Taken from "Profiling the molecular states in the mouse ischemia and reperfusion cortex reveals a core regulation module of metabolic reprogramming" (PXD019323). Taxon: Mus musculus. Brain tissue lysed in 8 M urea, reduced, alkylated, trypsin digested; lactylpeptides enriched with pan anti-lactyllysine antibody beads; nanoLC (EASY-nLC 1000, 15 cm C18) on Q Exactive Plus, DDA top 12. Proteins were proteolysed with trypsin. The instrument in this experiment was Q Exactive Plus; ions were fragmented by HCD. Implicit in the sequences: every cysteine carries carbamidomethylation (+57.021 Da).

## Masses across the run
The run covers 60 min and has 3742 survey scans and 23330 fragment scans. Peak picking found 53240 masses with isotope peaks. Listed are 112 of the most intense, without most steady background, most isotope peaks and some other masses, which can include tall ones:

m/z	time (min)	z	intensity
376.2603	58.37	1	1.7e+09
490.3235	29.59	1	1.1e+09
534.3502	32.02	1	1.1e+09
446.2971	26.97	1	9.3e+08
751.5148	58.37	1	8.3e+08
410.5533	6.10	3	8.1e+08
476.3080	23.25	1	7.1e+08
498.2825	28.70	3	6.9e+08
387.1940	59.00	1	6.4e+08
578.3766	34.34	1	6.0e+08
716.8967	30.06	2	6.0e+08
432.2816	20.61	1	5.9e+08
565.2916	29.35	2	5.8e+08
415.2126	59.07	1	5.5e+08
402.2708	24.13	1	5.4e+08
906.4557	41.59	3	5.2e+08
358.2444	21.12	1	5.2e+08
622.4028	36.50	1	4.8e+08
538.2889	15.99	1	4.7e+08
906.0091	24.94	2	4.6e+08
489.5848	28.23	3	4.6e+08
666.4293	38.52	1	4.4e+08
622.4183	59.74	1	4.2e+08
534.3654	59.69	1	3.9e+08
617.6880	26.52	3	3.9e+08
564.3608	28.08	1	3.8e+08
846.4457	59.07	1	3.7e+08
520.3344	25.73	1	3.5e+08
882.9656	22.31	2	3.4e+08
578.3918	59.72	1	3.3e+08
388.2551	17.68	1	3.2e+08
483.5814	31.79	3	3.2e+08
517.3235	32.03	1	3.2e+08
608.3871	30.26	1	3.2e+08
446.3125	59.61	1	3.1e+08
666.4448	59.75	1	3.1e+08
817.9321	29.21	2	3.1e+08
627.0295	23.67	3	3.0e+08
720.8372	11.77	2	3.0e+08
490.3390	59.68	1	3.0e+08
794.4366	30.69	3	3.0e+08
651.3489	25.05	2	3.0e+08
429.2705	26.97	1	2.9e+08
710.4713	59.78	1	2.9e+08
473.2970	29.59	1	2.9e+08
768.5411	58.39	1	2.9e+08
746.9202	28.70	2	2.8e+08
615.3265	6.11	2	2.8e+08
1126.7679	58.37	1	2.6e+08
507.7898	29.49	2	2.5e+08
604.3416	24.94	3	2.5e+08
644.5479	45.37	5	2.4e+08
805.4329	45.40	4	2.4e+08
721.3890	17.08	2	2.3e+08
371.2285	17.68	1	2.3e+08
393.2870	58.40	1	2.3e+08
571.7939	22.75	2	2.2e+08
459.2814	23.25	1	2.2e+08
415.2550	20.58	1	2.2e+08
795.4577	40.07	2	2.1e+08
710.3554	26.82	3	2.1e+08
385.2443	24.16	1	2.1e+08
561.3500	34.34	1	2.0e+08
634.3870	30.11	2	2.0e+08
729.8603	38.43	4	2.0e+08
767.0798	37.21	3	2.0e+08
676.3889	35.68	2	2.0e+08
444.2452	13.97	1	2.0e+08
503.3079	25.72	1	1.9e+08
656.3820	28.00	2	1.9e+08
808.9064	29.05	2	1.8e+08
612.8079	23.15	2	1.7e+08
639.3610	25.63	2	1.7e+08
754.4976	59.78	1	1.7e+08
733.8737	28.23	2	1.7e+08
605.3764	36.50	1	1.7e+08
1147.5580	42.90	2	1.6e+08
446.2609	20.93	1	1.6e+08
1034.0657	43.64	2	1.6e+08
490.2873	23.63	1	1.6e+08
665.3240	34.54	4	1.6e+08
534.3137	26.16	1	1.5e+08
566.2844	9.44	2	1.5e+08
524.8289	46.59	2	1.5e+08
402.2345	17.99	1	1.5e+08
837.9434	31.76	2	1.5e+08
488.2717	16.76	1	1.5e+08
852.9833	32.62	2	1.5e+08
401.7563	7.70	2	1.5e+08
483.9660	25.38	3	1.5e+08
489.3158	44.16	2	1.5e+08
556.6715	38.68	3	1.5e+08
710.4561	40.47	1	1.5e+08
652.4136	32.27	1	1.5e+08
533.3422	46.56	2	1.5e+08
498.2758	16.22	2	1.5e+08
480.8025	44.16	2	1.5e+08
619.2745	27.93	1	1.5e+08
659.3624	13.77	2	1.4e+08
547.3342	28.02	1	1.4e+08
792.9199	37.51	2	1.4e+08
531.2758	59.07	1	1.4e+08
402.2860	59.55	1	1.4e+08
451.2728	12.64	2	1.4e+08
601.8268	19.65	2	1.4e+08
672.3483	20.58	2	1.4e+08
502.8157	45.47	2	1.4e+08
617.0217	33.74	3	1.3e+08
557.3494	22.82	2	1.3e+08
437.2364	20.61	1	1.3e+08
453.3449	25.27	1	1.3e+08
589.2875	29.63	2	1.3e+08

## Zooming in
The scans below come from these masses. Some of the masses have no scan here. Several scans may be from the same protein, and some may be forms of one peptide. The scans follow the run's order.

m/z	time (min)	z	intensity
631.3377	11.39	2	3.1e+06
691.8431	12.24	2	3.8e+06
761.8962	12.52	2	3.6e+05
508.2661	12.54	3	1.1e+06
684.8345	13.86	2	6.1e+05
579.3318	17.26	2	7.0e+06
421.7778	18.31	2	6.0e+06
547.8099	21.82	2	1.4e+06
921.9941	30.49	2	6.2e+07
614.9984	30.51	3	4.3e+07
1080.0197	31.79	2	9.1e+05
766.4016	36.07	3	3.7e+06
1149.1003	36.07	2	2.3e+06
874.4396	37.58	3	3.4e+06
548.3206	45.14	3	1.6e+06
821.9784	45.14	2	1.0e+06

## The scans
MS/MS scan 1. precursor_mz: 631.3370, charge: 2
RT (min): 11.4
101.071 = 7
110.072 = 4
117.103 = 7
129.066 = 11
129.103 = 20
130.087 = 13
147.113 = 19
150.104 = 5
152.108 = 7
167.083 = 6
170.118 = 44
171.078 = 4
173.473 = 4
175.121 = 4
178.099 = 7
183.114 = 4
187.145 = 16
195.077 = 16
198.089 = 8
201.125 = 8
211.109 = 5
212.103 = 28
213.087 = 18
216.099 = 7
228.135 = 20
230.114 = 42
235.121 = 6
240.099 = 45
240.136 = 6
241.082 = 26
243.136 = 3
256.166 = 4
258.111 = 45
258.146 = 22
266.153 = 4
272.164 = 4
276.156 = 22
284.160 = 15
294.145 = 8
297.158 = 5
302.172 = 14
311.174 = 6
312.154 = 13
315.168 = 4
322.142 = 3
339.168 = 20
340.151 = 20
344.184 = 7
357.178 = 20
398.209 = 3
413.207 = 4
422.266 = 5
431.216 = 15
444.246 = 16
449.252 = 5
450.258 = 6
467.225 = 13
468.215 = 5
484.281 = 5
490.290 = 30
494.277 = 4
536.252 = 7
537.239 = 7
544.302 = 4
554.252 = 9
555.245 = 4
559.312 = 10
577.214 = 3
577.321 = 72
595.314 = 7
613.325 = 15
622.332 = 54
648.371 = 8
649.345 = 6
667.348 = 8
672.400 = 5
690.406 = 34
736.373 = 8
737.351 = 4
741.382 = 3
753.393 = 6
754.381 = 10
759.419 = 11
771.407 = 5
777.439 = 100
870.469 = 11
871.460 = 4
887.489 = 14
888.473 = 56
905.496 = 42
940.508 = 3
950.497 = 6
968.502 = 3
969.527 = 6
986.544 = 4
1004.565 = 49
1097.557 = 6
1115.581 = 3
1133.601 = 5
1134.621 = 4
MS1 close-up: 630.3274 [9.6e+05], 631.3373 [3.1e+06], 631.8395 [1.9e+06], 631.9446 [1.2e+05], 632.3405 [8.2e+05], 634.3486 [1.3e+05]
Fragment ions:
147.113: y1
276.156: y2
490.290: y3
577.321: y4
690.406: y5
777.439: y6
905.496: y7
1004.565: y8
1133.601: y9
258.111: b2
357.178: b3
129.103: y1-H2O
130.087: y1-NH3
258.146: y2-H2O
559.312: y4-H2O
672.400: y5-H2O
887.489: y7-H2O
888.473: y7-NH3
444.246: y7-H2O^2+
494.277: y8-NH3^2+
240.099: b2-H2O
241.082: b2-NH3
339.168: b3-H2O
340.151: b3-NH3
467.225: b4-H2O
468.215: b4-NH3
555.245: b5-NH3
667.348: b6-H2O
754.381: b7-H2O
968.502: b8-H2O
1097.557: b9-H2O
101.071: a1
230.114: a2
622.332: parent-H2O^2+
183.114: internal SL-H2O
198.089: internal QS-H2O
201.125: internal SL
216.099: internal QS
228.135: internal VQ
284.160: internal SK(hib)-H2O
297.158: internal VQS-H2O
302.172: internal SK(hib)
315.168: internal VQS
344.184: internal K(hib)E
413.207: internal SK(hib)E-H2O
431.216: internal SK(hib)E
544.302: internal LSK(hib)E
Likeliest peptide: QEVQSLSK(hib)EK
Reliability: highly likely, 90%
Protein: Dihydropyrimidinase-related protein 3 (Dpysl3, Q62188)

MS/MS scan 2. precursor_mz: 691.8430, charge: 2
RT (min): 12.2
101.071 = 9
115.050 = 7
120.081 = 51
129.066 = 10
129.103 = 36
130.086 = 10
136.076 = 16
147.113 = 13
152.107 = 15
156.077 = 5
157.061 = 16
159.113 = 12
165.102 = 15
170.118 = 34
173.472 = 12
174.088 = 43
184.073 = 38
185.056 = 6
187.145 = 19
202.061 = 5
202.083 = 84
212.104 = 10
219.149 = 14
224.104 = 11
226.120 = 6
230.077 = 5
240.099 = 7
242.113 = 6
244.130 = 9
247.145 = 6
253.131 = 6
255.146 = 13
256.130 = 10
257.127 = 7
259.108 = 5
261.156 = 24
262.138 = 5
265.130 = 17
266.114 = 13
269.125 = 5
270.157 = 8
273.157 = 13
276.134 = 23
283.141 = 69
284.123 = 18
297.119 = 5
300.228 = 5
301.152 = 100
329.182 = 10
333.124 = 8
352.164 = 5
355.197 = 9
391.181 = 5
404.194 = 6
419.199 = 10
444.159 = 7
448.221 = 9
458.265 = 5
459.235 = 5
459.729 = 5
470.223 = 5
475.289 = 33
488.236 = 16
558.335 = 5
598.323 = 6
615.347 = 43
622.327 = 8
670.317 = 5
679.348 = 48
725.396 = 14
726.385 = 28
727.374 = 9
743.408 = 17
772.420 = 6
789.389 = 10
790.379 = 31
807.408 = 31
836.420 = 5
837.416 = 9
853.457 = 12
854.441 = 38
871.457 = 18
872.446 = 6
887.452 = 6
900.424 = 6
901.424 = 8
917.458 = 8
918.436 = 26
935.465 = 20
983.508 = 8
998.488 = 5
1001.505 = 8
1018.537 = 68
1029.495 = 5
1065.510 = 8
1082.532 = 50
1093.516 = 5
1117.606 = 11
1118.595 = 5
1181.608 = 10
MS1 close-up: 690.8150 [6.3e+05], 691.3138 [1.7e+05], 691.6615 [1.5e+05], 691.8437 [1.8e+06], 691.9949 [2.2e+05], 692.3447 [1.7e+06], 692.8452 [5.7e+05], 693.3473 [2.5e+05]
Fragment ions:
147.113: y1
261.156: y2
475.289: y3
622.327: y4
679.348: y5
807.408: y6
935.465: y7
1082.532: y8
1181.608: y9
202.083: b2
301.152: b3
448.221: b4
129.103: y1-H2O
130.086: y1-NH3
244.130: y2-NH3
458.265: y3-NH3
615.347: y5-CH4SO
743.408: y6-CH4SO
790.379: y6-NH3
918.436: y7-NH3
1018.537: y8-CH4SO
1065.510: y8-NH3
1117.606: y9-CH4SO
184.073: b2-H2O
185.056: b2-NH3
283.141: b3-H2O
284.123: b3-NH3
174.088: a2
273.157: a3
219.149: internal VF-CO
247.145: internal VF
257.127: internal QQ
276.134: internal FQ
329.182: internal K(hib)N
333.124: internal QGM(ox)
404.194: internal FQQ
419.199: internal GM(ox)K(hib)
101.071: immonium Q
120.081: immonium F
Likeliest peptide: NSVFQQGM(ox)K(hib)NK
Reliability: highly likely, 90%
Protein: Sodium/potassium-transporting ATPase subunit alpha-3 (Atp1a3, Q6PIC6) (or a close relative)

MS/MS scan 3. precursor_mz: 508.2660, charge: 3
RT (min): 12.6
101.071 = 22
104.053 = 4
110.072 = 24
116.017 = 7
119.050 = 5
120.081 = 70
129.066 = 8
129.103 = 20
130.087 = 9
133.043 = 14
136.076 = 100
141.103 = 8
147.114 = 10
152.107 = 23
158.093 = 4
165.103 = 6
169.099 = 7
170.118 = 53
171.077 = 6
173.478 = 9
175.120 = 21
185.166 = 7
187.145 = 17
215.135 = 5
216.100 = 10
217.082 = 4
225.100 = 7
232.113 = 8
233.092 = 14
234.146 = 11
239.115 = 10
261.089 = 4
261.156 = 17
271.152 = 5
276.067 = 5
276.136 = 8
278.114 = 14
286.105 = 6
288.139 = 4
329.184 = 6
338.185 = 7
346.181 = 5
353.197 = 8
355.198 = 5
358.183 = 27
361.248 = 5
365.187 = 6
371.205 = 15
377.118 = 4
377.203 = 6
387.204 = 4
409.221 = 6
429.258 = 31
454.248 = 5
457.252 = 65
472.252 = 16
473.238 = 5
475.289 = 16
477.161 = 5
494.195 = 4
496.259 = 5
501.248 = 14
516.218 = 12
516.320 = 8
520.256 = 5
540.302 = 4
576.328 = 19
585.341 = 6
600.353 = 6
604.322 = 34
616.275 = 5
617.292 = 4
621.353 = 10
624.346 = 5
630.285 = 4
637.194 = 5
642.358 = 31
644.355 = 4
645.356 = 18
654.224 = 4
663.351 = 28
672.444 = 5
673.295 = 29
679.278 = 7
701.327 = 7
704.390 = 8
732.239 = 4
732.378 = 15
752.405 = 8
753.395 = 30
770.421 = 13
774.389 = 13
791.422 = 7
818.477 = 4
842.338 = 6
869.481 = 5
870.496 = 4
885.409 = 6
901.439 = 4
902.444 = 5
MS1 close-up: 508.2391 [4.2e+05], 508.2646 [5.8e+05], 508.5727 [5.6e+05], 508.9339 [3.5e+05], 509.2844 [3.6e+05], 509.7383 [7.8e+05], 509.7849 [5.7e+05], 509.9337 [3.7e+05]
Compared with scan 2, the neutral mass is about 140.10 Da heavier. Recurring here: that scan's y1, y2 and y3.
Fragment ions:
147.114: y1
261.156: y2
475.289: y3
663.351: y5
271.152: b2
358.183: b3
457.252: b4
604.322: b5
732.378: b6
129.103: y1-H2O
130.087: y1-NH3
774.389: y6-NH3
902.444: y7-NH3
429.258: a4
576.328: a5
704.390: a6
101.071: immonium Q
104.053: immonium M
120.081: immonium F
Likeliest peptide: RNSVFQQGMK(hib)NK
Reliability: highly likely, 90%
Protein: Sodium/potassium-transporting ATPase subunit alpha-3 (Atp1a3, Q6PIC6) (or a close relative)

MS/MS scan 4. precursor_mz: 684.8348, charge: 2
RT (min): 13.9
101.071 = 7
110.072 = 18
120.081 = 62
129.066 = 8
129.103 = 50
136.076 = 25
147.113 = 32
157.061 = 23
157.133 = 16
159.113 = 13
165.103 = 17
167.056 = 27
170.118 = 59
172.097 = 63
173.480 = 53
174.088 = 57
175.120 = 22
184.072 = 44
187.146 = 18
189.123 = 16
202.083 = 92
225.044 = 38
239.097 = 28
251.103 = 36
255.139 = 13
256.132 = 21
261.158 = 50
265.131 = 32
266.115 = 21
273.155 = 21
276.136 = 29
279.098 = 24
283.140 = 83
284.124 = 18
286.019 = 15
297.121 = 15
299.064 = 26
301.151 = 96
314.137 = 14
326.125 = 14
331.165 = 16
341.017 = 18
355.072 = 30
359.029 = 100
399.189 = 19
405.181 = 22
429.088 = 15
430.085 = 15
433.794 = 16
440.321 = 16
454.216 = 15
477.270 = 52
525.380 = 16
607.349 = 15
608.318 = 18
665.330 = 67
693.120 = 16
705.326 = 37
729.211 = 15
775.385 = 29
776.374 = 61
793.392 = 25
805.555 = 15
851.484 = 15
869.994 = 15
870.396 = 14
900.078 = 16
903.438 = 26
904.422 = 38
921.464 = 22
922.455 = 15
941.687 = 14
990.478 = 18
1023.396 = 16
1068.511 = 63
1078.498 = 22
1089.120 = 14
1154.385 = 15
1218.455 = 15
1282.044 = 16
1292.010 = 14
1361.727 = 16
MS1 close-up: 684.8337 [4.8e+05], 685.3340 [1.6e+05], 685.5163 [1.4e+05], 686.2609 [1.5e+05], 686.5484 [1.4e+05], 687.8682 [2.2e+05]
Relative to scan 2, the neutral mass is about 14.02 Da lighter. Recurring here: scan 2's b2, b3, y1 and y2. Shifted by that mass: that scan's y4 to 608.318, y5 to 665.330, y6 to 793.392, y7 to 921.464, y8 to 1068.511.
Fragment ions:
147.113: y1
261.158: y2
608.318: y4
665.330: y5
793.392: y6
921.464: y7
1068.511: y8
202.083: b2
301.151: b3
129.103: y1-H2O
776.374: y6-NH3
904.422: y7-NH3
184.072: b2-H2O
283.140: b3-H2O
284.124: b3-NH3
174.088: a2
273.155: a3
405.181: internal GM(ox)K(lac)
101.071: immonium Q
120.081: immonium F
Likeliest peptide: NSVFQQGM(ox)K(lac)NK
Reliability: highly likely, 90%
Protein: Sodium/potassium-transporting ATPase subunit alpha-3 (Atp1a3, Q6PIC6) (or a close relative)

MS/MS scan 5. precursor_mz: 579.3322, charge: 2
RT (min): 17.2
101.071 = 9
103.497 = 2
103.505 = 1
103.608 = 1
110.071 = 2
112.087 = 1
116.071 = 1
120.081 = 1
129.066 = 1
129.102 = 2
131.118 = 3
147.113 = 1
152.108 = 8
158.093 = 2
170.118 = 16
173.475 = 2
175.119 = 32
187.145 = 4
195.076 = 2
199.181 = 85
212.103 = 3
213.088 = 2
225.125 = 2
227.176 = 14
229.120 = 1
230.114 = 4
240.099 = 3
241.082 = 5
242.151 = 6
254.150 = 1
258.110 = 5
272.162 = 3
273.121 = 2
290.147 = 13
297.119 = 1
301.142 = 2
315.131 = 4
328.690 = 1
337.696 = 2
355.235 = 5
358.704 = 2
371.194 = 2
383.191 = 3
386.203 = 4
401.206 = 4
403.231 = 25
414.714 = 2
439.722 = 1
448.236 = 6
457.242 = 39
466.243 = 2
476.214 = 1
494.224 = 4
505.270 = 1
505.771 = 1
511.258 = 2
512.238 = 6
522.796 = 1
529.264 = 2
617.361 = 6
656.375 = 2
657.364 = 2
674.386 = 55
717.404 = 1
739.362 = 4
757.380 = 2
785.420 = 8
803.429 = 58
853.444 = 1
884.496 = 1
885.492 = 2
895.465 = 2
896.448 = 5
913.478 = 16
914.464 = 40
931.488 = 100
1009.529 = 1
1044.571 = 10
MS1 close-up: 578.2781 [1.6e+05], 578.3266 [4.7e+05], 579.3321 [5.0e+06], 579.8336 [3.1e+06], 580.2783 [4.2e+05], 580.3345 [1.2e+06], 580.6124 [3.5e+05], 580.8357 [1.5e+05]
Fragment ions:
175.119: y1
290.147: y2
403.231: y3
617.361: y4
674.386: y5
337.696: y5^2+
803.429: y6
931.488: y7
466.243: y7^2+
1044.571: y8
227.176: b2
355.235: b3
158.093: y1-NH3
273.121: y2-NH3
386.203: y3-NH3
656.375: y5-H2O
657.364: y5-NH3
328.690: y5-H2O^2+
785.420: y6-H2O
913.478: y7-H2O
914.464: y7-NH3
457.242: y7-H2O^2+
199.181: a2
229.120: internal LD
230.114: internal QE-CO
240.099: internal QE-H2O
242.151: internal IQ
258.110: internal QE
272.162: internal GK(hib)
297.119: internal QEG-H2O
315.131: internal QEG
371.194: internal IQE
383.191: internal EGK(hib)-H2O
401.206: internal EGK(hib)
529.264: internal QEGK(hib)
101.071: immonium Q
112.087: immonium R-NH3
Likeliest peptide: LIQEGK(hib)LDR
Reliability: highly likely, 90%
Protein: NADH dehydrogenase [ubiquinone] 1 beta subcomplex subunit 4 (Ndufb4, Q9CQC7)

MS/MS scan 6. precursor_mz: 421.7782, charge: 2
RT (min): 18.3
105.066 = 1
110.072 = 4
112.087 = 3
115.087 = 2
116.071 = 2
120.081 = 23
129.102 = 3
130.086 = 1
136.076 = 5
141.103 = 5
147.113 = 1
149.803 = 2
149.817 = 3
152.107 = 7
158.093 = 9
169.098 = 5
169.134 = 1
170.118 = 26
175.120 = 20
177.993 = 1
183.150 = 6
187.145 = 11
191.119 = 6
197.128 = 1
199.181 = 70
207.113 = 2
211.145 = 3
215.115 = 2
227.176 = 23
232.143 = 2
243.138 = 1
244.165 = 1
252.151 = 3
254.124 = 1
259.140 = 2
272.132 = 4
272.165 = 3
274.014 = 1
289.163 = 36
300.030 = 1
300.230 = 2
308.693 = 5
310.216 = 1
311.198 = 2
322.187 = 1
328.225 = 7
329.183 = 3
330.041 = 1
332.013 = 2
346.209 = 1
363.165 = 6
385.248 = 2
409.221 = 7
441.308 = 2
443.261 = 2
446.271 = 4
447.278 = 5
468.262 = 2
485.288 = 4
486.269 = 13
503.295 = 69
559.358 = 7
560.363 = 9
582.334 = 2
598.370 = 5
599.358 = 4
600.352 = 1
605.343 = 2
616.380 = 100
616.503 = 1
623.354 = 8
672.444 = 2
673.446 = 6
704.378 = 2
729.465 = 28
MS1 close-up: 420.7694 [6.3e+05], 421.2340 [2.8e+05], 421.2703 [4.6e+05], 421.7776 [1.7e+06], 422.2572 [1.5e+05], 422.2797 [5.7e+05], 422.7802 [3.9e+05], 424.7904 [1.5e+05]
Fragment ions:
175.120: y1
232.143: y2
289.163: y3
503.295: y4
252.151: y4^2+
616.380: y5
308.693: y5^2+
729.465: y6
227.176: b2
158.093: y1-NH3
215.115: y2-NH3
485.288: y4-H2O
486.269: y4-NH3
599.358: y5-NH3
199.181: a2
300.230: internal IK(hib)-CO
328.225: internal IK(hib)
329.183: internal K(hib)GG
385.248: internal IK(hib)G
441.308: internal LIK(hib)
112.087: immonium R-NH3
Likeliest peptide: LLIK(hib)GGR
Reliability: highly likely, 90%
Protein: Dihydropyrimidinase-related protein 3 (Dpysl3, Q62188)

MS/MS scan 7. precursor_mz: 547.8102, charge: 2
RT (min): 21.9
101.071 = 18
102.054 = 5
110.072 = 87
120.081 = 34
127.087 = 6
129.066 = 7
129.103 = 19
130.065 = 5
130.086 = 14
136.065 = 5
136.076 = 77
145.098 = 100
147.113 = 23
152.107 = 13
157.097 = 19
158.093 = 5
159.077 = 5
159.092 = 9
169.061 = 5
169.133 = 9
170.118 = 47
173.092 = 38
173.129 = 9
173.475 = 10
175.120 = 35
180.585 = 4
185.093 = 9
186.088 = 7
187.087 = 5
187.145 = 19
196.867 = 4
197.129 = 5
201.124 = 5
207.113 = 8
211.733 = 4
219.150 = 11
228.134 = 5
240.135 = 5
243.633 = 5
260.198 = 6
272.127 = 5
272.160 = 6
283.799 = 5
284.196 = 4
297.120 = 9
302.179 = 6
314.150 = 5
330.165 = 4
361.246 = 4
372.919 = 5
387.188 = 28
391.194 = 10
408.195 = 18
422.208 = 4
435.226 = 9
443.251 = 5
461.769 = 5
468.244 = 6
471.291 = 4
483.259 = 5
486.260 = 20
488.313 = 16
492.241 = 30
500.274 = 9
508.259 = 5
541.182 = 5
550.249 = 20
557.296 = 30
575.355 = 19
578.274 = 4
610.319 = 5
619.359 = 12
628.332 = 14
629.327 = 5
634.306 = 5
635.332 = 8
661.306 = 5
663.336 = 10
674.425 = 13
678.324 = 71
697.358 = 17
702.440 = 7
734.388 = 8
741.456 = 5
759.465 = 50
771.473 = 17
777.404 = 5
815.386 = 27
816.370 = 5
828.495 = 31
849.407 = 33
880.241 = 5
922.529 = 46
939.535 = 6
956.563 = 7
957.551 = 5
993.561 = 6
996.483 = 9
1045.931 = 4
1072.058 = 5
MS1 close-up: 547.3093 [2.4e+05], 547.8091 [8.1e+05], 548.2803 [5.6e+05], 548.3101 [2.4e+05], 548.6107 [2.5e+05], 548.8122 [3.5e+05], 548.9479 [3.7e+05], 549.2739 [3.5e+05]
Fragment ions:
147.113: y1
260.198: y2
488.313: y4
702.440: y5
759.465: y6
922.529: y7
461.769: y7^2+
993.561: y8
173.092: b2
129.103: y1-H2O
130.086: y1-NH3
741.456: y6-H2O
145.098: a2
387.188: internal GK(hib)D
435.226: internal YGK(hib)
443.251: internal K(hib)DL
500.274: internal GK(hib)DL
550.249: internal YGK(hib)D
136.076: immonium Y
Likeliest peptide: TAYGK(hib)DLIK
Reliability: highly likely, 90%
Protein: Annexin A11 (Anxa11, P97384)

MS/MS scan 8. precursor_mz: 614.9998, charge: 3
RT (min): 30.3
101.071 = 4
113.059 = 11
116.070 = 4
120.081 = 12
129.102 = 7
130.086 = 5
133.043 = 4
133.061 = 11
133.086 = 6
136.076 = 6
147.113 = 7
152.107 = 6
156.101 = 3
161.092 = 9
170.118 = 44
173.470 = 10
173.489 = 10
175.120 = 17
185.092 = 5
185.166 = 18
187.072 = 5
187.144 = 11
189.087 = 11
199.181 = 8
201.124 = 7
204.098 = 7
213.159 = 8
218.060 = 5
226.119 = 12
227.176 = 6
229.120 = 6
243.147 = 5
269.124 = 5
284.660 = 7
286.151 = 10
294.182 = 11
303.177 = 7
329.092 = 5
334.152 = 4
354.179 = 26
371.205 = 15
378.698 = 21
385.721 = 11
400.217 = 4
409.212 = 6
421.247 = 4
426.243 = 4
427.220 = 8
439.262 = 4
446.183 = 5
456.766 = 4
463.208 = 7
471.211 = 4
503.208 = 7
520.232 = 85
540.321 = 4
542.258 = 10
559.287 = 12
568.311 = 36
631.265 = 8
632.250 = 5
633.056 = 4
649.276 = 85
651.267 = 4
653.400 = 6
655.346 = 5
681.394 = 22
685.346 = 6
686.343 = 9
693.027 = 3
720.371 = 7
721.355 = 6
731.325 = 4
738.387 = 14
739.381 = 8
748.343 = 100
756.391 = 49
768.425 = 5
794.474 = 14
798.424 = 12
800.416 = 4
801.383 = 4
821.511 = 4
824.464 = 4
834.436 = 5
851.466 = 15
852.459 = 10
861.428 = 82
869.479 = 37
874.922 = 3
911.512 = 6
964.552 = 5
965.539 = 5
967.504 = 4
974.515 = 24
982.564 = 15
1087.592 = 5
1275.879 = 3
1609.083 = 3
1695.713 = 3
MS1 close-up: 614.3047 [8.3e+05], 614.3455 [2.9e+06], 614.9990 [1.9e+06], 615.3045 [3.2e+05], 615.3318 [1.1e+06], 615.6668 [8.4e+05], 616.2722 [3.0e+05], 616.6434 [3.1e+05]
Fragment ions:
175.120: y1
303.177: y2
463.208: y3
520.232: y4
649.276: y5
748.343: y6
861.428: y7
974.515: y8
1087.592: y9
189.087: b2
542.258: b5
756.391: b6
378.698: b6^2+
869.479: b7
982.564: b8
286.151: y2-NH3
446.183: y3-NH3
503.208: y4-NH3
631.265: y5-H2O
632.250: y5-NH3
731.325: y6-NH3
738.387: b6-H2O
851.466: b7-H2O
852.459: b7-NH3
964.552: b8-H2O
965.539: b8-NH3
161.092: a2
185.092: internal SP
185.166: internal IV-CO
187.072: internal EG
199.181: internal LI-CO
201.124: internal VE-CO
213.159: internal IV
218.060: internal GC
226.119: internal PQ
227.176: internal LI
229.120: internal VE
354.179: internal PQQ
568.311: internal PQQK(hib)
681.394: internal PQQK(hib)L
794.474: internal PQQK(hib)LI
101.071: immonium Q
133.043: immonium C(cam)
Likeliest peptide: TSPQQK(hib)LIIVEGCQR
Reliability: highly likely, 90%
Protein: Sodium/potassium-transporting ATPase subunit alpha-3 (Atp1a3, Q6PIC6) (or a close relative)

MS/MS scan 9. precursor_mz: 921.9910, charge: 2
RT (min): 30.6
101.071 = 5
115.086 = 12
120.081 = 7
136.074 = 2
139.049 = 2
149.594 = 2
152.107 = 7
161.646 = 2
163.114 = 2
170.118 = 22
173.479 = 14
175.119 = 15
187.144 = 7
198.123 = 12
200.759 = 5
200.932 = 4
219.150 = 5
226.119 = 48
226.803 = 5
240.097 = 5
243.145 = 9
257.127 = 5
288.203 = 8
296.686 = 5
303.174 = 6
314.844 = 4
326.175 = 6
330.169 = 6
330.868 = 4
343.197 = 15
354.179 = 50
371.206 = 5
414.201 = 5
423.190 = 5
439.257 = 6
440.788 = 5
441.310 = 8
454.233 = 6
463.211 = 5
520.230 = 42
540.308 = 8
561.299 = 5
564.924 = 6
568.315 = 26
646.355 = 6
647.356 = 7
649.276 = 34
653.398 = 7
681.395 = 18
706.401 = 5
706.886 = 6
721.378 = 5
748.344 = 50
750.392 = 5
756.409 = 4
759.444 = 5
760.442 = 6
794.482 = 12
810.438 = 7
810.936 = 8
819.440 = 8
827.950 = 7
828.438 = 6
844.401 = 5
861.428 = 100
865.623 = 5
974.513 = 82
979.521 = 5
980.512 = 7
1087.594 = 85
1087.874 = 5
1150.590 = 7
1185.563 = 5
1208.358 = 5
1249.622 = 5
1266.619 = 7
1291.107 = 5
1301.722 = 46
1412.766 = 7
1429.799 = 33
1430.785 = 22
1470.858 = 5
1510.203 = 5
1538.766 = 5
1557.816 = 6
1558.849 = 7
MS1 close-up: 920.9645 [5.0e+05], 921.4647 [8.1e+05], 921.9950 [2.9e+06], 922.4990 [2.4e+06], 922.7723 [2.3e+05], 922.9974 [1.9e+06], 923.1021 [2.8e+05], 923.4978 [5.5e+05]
The same neutral mass as scan 8, at another charge and at about the same time. The peaks in common include scan 8's y2, y3, y4, y5, y6, y7, y8 and y9.
Fragment ions:
175.119: y1
303.174: y2
463.211: y3
520.230: y4
649.276: y5
748.344: y6
861.428: y7
974.513: y8
1087.594: y9
1301.722: y10
1429.799: y11
1557.816: y12
827.950: y13^2+
414.201: b4
844.401: y7-NH3
1412.766: y11-NH3
706.401: y11-H2O^2+
706.886: y11-NH3^2+
819.440: y13-NH3^2+
198.123: internal PQ-CO
226.119: internal PQ
257.127: internal QQ
343.197: internal QK(hib)
354.179: internal PQQ
441.310: internal K(hib)LI
568.315: internal PQQK(hib)
681.395: internal PQQK(hib)L
794.482: internal PQQK(hib)LI
101.071: immonium Q
Likeliest peptide: TSPQQK(hib)LIIVEGCQR
Reliability: highly likely, 90%
Protein: Sodium/potassium-transporting ATPase subunit alpha-3 (Atp1a3, Q6PIC6) (or a close relative)

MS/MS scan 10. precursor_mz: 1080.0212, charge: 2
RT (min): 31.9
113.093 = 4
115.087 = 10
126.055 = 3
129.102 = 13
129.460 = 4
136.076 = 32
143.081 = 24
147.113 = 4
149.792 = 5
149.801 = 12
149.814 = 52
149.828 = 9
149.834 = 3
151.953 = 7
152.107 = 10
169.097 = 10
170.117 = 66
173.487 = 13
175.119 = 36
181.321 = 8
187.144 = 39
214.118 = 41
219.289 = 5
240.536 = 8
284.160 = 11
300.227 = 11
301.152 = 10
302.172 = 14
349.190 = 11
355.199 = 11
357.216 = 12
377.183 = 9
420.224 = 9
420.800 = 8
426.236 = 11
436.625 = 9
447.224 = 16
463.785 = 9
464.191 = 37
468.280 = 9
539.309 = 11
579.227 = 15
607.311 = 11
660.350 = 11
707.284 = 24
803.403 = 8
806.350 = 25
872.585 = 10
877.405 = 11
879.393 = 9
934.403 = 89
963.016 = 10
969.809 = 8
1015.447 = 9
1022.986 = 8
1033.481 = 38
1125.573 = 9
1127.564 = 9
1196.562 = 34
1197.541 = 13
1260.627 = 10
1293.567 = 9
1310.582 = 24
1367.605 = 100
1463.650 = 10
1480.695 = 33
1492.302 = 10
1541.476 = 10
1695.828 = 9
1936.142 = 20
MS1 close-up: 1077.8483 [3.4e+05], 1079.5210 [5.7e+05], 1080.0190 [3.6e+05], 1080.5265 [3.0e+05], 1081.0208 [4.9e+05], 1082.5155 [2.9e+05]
Fragment ions:
175.119: y1
464.191: y3
579.227: y4
707.284: y5
806.350: y6
934.403: y8
1033.481: y9
1310.582: y11
1367.605: y12
1480.695: y13
143.081: b2
214.118: b3
377.183: b4
1125.573: b10
1015.447: y9-H2O
1293.567: y11-NH3
1463.650: y13-NH3
115.087: a2
349.190: a4
284.160: internal SK(hib)-H2O
302.172: internal SK(hib)
136.076: immonium Y
Likeliest peptide: AAAYSK(hib)LGNYVGAVQDCER selected as M+1
Reliability: highly likely, 90%
Protein: Small glutamine-rich tetratricopeptide repeat-containing protein alpha (Sgta, Q8BJU0)

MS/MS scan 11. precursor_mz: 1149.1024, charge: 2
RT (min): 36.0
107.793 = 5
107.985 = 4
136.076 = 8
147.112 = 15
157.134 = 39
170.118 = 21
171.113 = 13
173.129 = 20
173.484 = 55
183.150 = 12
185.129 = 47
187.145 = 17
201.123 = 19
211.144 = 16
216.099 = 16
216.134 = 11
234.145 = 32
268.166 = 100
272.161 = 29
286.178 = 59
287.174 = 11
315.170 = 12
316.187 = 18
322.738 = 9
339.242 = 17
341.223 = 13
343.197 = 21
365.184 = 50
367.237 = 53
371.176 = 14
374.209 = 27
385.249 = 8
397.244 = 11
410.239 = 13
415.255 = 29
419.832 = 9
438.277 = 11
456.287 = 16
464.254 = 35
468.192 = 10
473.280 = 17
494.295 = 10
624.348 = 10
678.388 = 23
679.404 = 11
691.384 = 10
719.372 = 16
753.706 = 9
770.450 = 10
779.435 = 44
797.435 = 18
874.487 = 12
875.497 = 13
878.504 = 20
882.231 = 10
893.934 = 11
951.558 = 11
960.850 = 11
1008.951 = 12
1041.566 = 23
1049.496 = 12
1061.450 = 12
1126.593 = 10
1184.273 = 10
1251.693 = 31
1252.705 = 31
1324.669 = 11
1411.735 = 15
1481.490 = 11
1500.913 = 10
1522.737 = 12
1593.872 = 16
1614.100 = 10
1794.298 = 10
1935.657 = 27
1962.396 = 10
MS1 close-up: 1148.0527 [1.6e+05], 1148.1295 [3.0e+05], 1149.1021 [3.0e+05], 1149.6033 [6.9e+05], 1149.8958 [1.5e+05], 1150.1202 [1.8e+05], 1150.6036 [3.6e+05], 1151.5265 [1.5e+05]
Fragment ions:
147.112: y1
234.145: y2
365.184: y3
464.254: y4
678.388: y5
779.435: y6
878.504: y7
1041.566: y8
1251.693: y10
1411.735: y11
185.129: b2
286.178: b3
385.249: b4
456.287: b5
216.134: y2-H2O
268.166: b3-H2O
367.237: b4-H2O
438.277: b5-H2O
157.134: a2
171.113: internal VA
173.129: internal TV-CO
183.150: internal PL-CO
201.123: internal TV
211.144: internal PL
216.099: internal SQ
272.161: internal TVA
316.187: internal TK(hib)
371.176: internal CPL
374.209: internal PLY
397.244: internal VTK(hib)-H2O
415.255: internal VTK(hib)
473.280: internal PLYV
136.076: immonium Y
1252.705: y10 13C
Likeliest peptide: AITVASQTNCPLYVTK(hib)VMSK
Reliability: highly likely, 90%
Protein: Dihydropyrimidinase-related protein 3 (Dpysl3, Q62188)

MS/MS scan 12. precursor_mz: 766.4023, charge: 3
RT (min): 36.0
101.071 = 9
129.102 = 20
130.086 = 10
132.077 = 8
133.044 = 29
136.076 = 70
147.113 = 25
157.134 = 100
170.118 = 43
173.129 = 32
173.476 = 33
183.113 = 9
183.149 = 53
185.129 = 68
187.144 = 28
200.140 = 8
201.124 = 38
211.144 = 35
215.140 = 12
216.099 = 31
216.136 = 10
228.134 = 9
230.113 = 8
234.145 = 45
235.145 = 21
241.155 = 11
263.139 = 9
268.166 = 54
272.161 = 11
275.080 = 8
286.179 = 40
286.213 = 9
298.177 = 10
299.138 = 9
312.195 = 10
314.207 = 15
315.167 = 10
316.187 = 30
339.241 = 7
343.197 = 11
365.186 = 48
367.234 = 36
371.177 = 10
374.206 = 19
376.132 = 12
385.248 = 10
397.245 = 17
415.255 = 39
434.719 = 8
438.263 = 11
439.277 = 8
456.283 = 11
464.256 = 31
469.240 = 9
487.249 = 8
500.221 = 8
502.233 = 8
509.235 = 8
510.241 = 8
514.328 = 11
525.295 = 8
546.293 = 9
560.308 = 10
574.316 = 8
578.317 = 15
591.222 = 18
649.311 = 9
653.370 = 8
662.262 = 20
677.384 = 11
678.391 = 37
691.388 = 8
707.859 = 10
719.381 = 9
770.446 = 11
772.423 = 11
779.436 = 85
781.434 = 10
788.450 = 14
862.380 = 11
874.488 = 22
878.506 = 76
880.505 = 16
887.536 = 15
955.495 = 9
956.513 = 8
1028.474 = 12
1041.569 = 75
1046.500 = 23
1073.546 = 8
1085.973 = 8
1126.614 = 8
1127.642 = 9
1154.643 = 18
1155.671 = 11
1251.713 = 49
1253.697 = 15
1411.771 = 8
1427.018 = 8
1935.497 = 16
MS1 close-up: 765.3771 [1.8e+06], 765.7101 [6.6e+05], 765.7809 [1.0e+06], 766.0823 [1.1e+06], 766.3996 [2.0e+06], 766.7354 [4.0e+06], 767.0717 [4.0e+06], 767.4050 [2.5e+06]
The same neutral mass as scan 11, at another charge and at about the same time. The peaks in common include that scan's y2, y3, y4, y5, y6, y7, y8 and y10.
Fragment ions:
147.113: y1
234.145: y2
365.186: y3
464.256: y4
678.391: y5
779.436: y6
878.506: y7
1041.569: y8
1154.643: y9
1251.713: y10
185.129: b2
286.179: b3
385.248: b4
456.283: b5
772.423: b8
1046.500: b10
129.102: y1-H2O
130.086: y1-NH3
216.136: y2-H2O
268.166: b3-H2O
367.234: b4-H2O
653.370: b7-H2O
1028.474: b10-H2O
157.134: a2
173.129: internal TV-CO
183.113: internal TV-H2O
183.149: internal PL-CO
187.144: internal IT-CO
201.124: internal TV
211.144: internal PL
215.140: internal IT
216.099: internal SQ
230.113: internal QT
235.145: internal YV-CO
263.139: internal YV
272.161: internal TVA
275.080: internal NC
286.213: internal K(hib)V-CO
298.177: internal TK(hib)-H2O
314.207: internal K(hib)V
316.187: internal TK(hib)
371.177: internal CPL
374.206: internal PLY
376.132: internal TNC
397.245: internal VTK(hib)-H2O
415.255: internal VTK(hib)
514.328: internal VTK(hib)V
578.317: internal YVTK(hib)
101.071: immonium Q
133.044: immonium C(cam)
136.076: immonium Y
Likeliest peptide: AITVASQTNCPLYVTK(hib)VMSK
Reliability: highly likely, 90%
Protein: Dihydropyrimidinase-related protein 3 (Dpysl3, Q62188)

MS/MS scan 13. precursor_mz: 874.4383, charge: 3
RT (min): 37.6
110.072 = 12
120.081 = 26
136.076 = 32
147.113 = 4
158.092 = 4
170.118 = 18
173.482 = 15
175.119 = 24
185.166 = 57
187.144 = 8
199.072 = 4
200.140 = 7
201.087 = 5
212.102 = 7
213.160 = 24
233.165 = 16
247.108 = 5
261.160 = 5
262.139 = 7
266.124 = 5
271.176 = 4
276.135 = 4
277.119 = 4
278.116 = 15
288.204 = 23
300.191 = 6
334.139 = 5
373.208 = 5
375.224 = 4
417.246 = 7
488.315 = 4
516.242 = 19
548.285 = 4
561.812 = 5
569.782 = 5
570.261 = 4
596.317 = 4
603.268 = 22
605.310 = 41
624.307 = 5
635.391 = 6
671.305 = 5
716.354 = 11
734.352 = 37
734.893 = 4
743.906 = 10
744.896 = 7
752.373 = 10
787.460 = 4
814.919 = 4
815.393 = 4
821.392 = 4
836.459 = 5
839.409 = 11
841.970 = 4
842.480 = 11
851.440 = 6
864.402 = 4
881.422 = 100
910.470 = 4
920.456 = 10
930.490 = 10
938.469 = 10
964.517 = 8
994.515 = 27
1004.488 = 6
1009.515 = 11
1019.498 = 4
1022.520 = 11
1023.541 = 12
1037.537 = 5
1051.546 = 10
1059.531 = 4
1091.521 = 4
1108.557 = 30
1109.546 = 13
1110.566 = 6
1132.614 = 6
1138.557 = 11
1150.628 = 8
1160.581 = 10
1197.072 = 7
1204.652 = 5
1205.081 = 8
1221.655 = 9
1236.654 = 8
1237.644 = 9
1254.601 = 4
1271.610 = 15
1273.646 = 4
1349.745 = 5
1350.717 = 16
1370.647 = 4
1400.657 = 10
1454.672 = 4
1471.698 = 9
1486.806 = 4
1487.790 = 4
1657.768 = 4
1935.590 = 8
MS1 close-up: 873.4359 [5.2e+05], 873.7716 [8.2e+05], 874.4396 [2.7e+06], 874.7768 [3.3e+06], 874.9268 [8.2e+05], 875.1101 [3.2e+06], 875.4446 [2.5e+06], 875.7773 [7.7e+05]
Fragment ions:
175.119: y1
288.204: y2
417.246: y3
548.285: y4
605.310: y5
734.352: y6
881.422: y7
994.515: y8
1108.557: y9
1271.610: y10
1400.657: y11
1471.698: y12
1657.768: y14
1205.081: y20^2+
1254.601: y21^2+
213.160: b2
300.191: b3
836.459: b7
964.517: b8
1051.546: b9
1150.628: b10
1221.655: b11
1350.717: b12
158.092: y1-NH3
271.176: y2-NH3
864.402: y7-NH3
1091.521: y9-NH3
1454.672: y12-NH3
1132.614: b10-H2O
1204.652: b11-NH3
185.166: a2
201.087: internal AE
233.165: internal IF-CO
261.160: internal IF
266.124: internal HQ
277.119: internal FE
278.116: internal YN
334.139: internal FEG
373.208: internal SAK(hib)
110.072: immonium H
120.081: immonium F
136.076: immonium Y
Likeliest peptide: IVSAK(hib)NHQSVAEYNIFEGMELR
Reliability: highly likely, 90%
Protein: Dihydropyrimidinase-related protein 3 (Dpysl3, Q62188)

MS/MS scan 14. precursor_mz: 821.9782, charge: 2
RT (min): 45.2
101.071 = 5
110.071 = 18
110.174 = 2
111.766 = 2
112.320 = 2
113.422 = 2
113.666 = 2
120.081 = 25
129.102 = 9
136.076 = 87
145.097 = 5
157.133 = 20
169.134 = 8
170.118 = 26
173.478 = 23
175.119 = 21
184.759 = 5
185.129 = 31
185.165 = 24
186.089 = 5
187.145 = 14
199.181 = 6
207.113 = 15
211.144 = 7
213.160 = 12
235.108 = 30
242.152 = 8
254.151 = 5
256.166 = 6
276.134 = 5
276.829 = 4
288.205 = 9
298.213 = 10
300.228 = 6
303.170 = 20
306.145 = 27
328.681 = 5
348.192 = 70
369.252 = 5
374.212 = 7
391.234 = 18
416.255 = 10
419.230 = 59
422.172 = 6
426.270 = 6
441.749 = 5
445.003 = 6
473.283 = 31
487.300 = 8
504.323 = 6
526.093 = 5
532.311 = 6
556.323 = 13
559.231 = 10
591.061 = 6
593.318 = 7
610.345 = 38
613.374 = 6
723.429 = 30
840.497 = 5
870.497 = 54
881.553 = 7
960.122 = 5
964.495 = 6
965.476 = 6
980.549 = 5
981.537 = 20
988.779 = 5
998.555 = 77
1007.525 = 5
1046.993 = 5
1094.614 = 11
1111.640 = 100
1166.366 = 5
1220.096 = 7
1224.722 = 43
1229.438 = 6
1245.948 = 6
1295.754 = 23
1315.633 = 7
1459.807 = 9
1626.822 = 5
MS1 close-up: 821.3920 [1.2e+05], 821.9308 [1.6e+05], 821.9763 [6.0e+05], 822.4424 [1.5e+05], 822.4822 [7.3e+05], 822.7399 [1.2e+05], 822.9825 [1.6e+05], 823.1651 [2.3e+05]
Fragment ions:
175.119: y1
288.205: y2
473.283: y4
610.345: y5
723.429: y6
870.497: y7
998.555: y8
1111.640: y9
556.323: y9^2+
1224.722: y10
1295.754: y11
185.129: b2
348.192: b3
419.230: b4
532.311: b5
593.318: y5-NH3
981.537: y8-NH3
1094.614: y9-NH3
157.133: a2
391.234: a4
504.323: a5
186.089: internal GQ
207.113: internal AY-CO
235.108: internal AY
242.152: internal IQ
276.134: internal QF
298.213: internal AII
306.145: internal AYA
426.270: internal AIIQ
101.071: immonium Q
110.071: immonium H
120.081: immonium F
136.076: immonium Y
Likeliest peptide: LAYAIIQFLHGQLR
Reliability: almost certain, 99%
Protein: Small glutamine-rich tetratricopeptide repeat-containing protein alpha (Sgta, Q8BJU0)

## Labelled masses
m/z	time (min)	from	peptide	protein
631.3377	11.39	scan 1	QEVQSLSK(hib)EK	Dpysl3
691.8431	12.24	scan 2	NSVFQQGM(ox)K(hib)NK	Atp1a3 (or a close relative)
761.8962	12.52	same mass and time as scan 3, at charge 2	RNSVFQQGMK(hib)NK	Atp1a3 (or a close relative)
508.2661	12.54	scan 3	RNSVFQQGMK(hib)NK	Atp1a3 (or a close relative)
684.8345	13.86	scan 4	NSVFQQGM(ox)K(lac)NK	Atp1a3 (or a close relative)
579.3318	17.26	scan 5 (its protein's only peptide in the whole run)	LIQEGK(hib)LDR	Ndufb4 (rests on one peptide)
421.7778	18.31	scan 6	LLIK(hib)GGR	Dpysl3
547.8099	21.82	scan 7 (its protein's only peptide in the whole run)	TAYGK(hib)DLIK	Anxa11 (rests on one peptide)
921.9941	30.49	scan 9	TSPQQK(hib)LIIVEGCQR	Atp1a3 (or a close relative)
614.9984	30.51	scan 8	TSPQQK(hib)LIIVEGCQR	Atp1a3 (or a close relative)
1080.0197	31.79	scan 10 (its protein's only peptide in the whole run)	AAAYSK(hib)LGNYVGAVQDCER selected as M+1	Sgta (rests on one peptide)
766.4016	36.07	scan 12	AITVASQTNCPLYVTK(hib)VMSK	Dpysl3
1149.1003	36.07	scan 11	AITVASQTNCPLYVTK(hib)VMSK	Dpysl3
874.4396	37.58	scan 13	IVSAK(hib)NHQSVAEYNIFEGMELR	Dpysl3
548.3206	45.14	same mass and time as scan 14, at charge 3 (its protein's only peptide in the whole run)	LAYAIIQFLHGQLR	Sgta (rests on one peptide)
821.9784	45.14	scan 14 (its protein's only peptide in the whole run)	LAYAIIQFLHGQLR	Sgta (rests on one peptide)

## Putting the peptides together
- Scans 1, 6, 11, 12 and 13: 4 peptides of Dihydropyrimidinase-related protein 3 (Dpysl3, Q62188). These scans cover residues 17-23, 150-159, 239-258 and 419-440 of its 570 residues.
- Scans 2, 3, 4, 8 and 9: 3 peptides of Sodium/potassium-transporting ATPase subunit alpha-3 (Atp1a3, Q6PIC6). These scans cover residues 683-697 and 931-942 of its 1013 residues. Each could also come from a close relative.
- Scans 10 and 14: 2 peptides of Small glutamine-rich tetratricopeptide repeat-containing protein alpha (Sgta, Q8BJU0). These scans cover residues 7-20 and 133-151 of its 315 residues.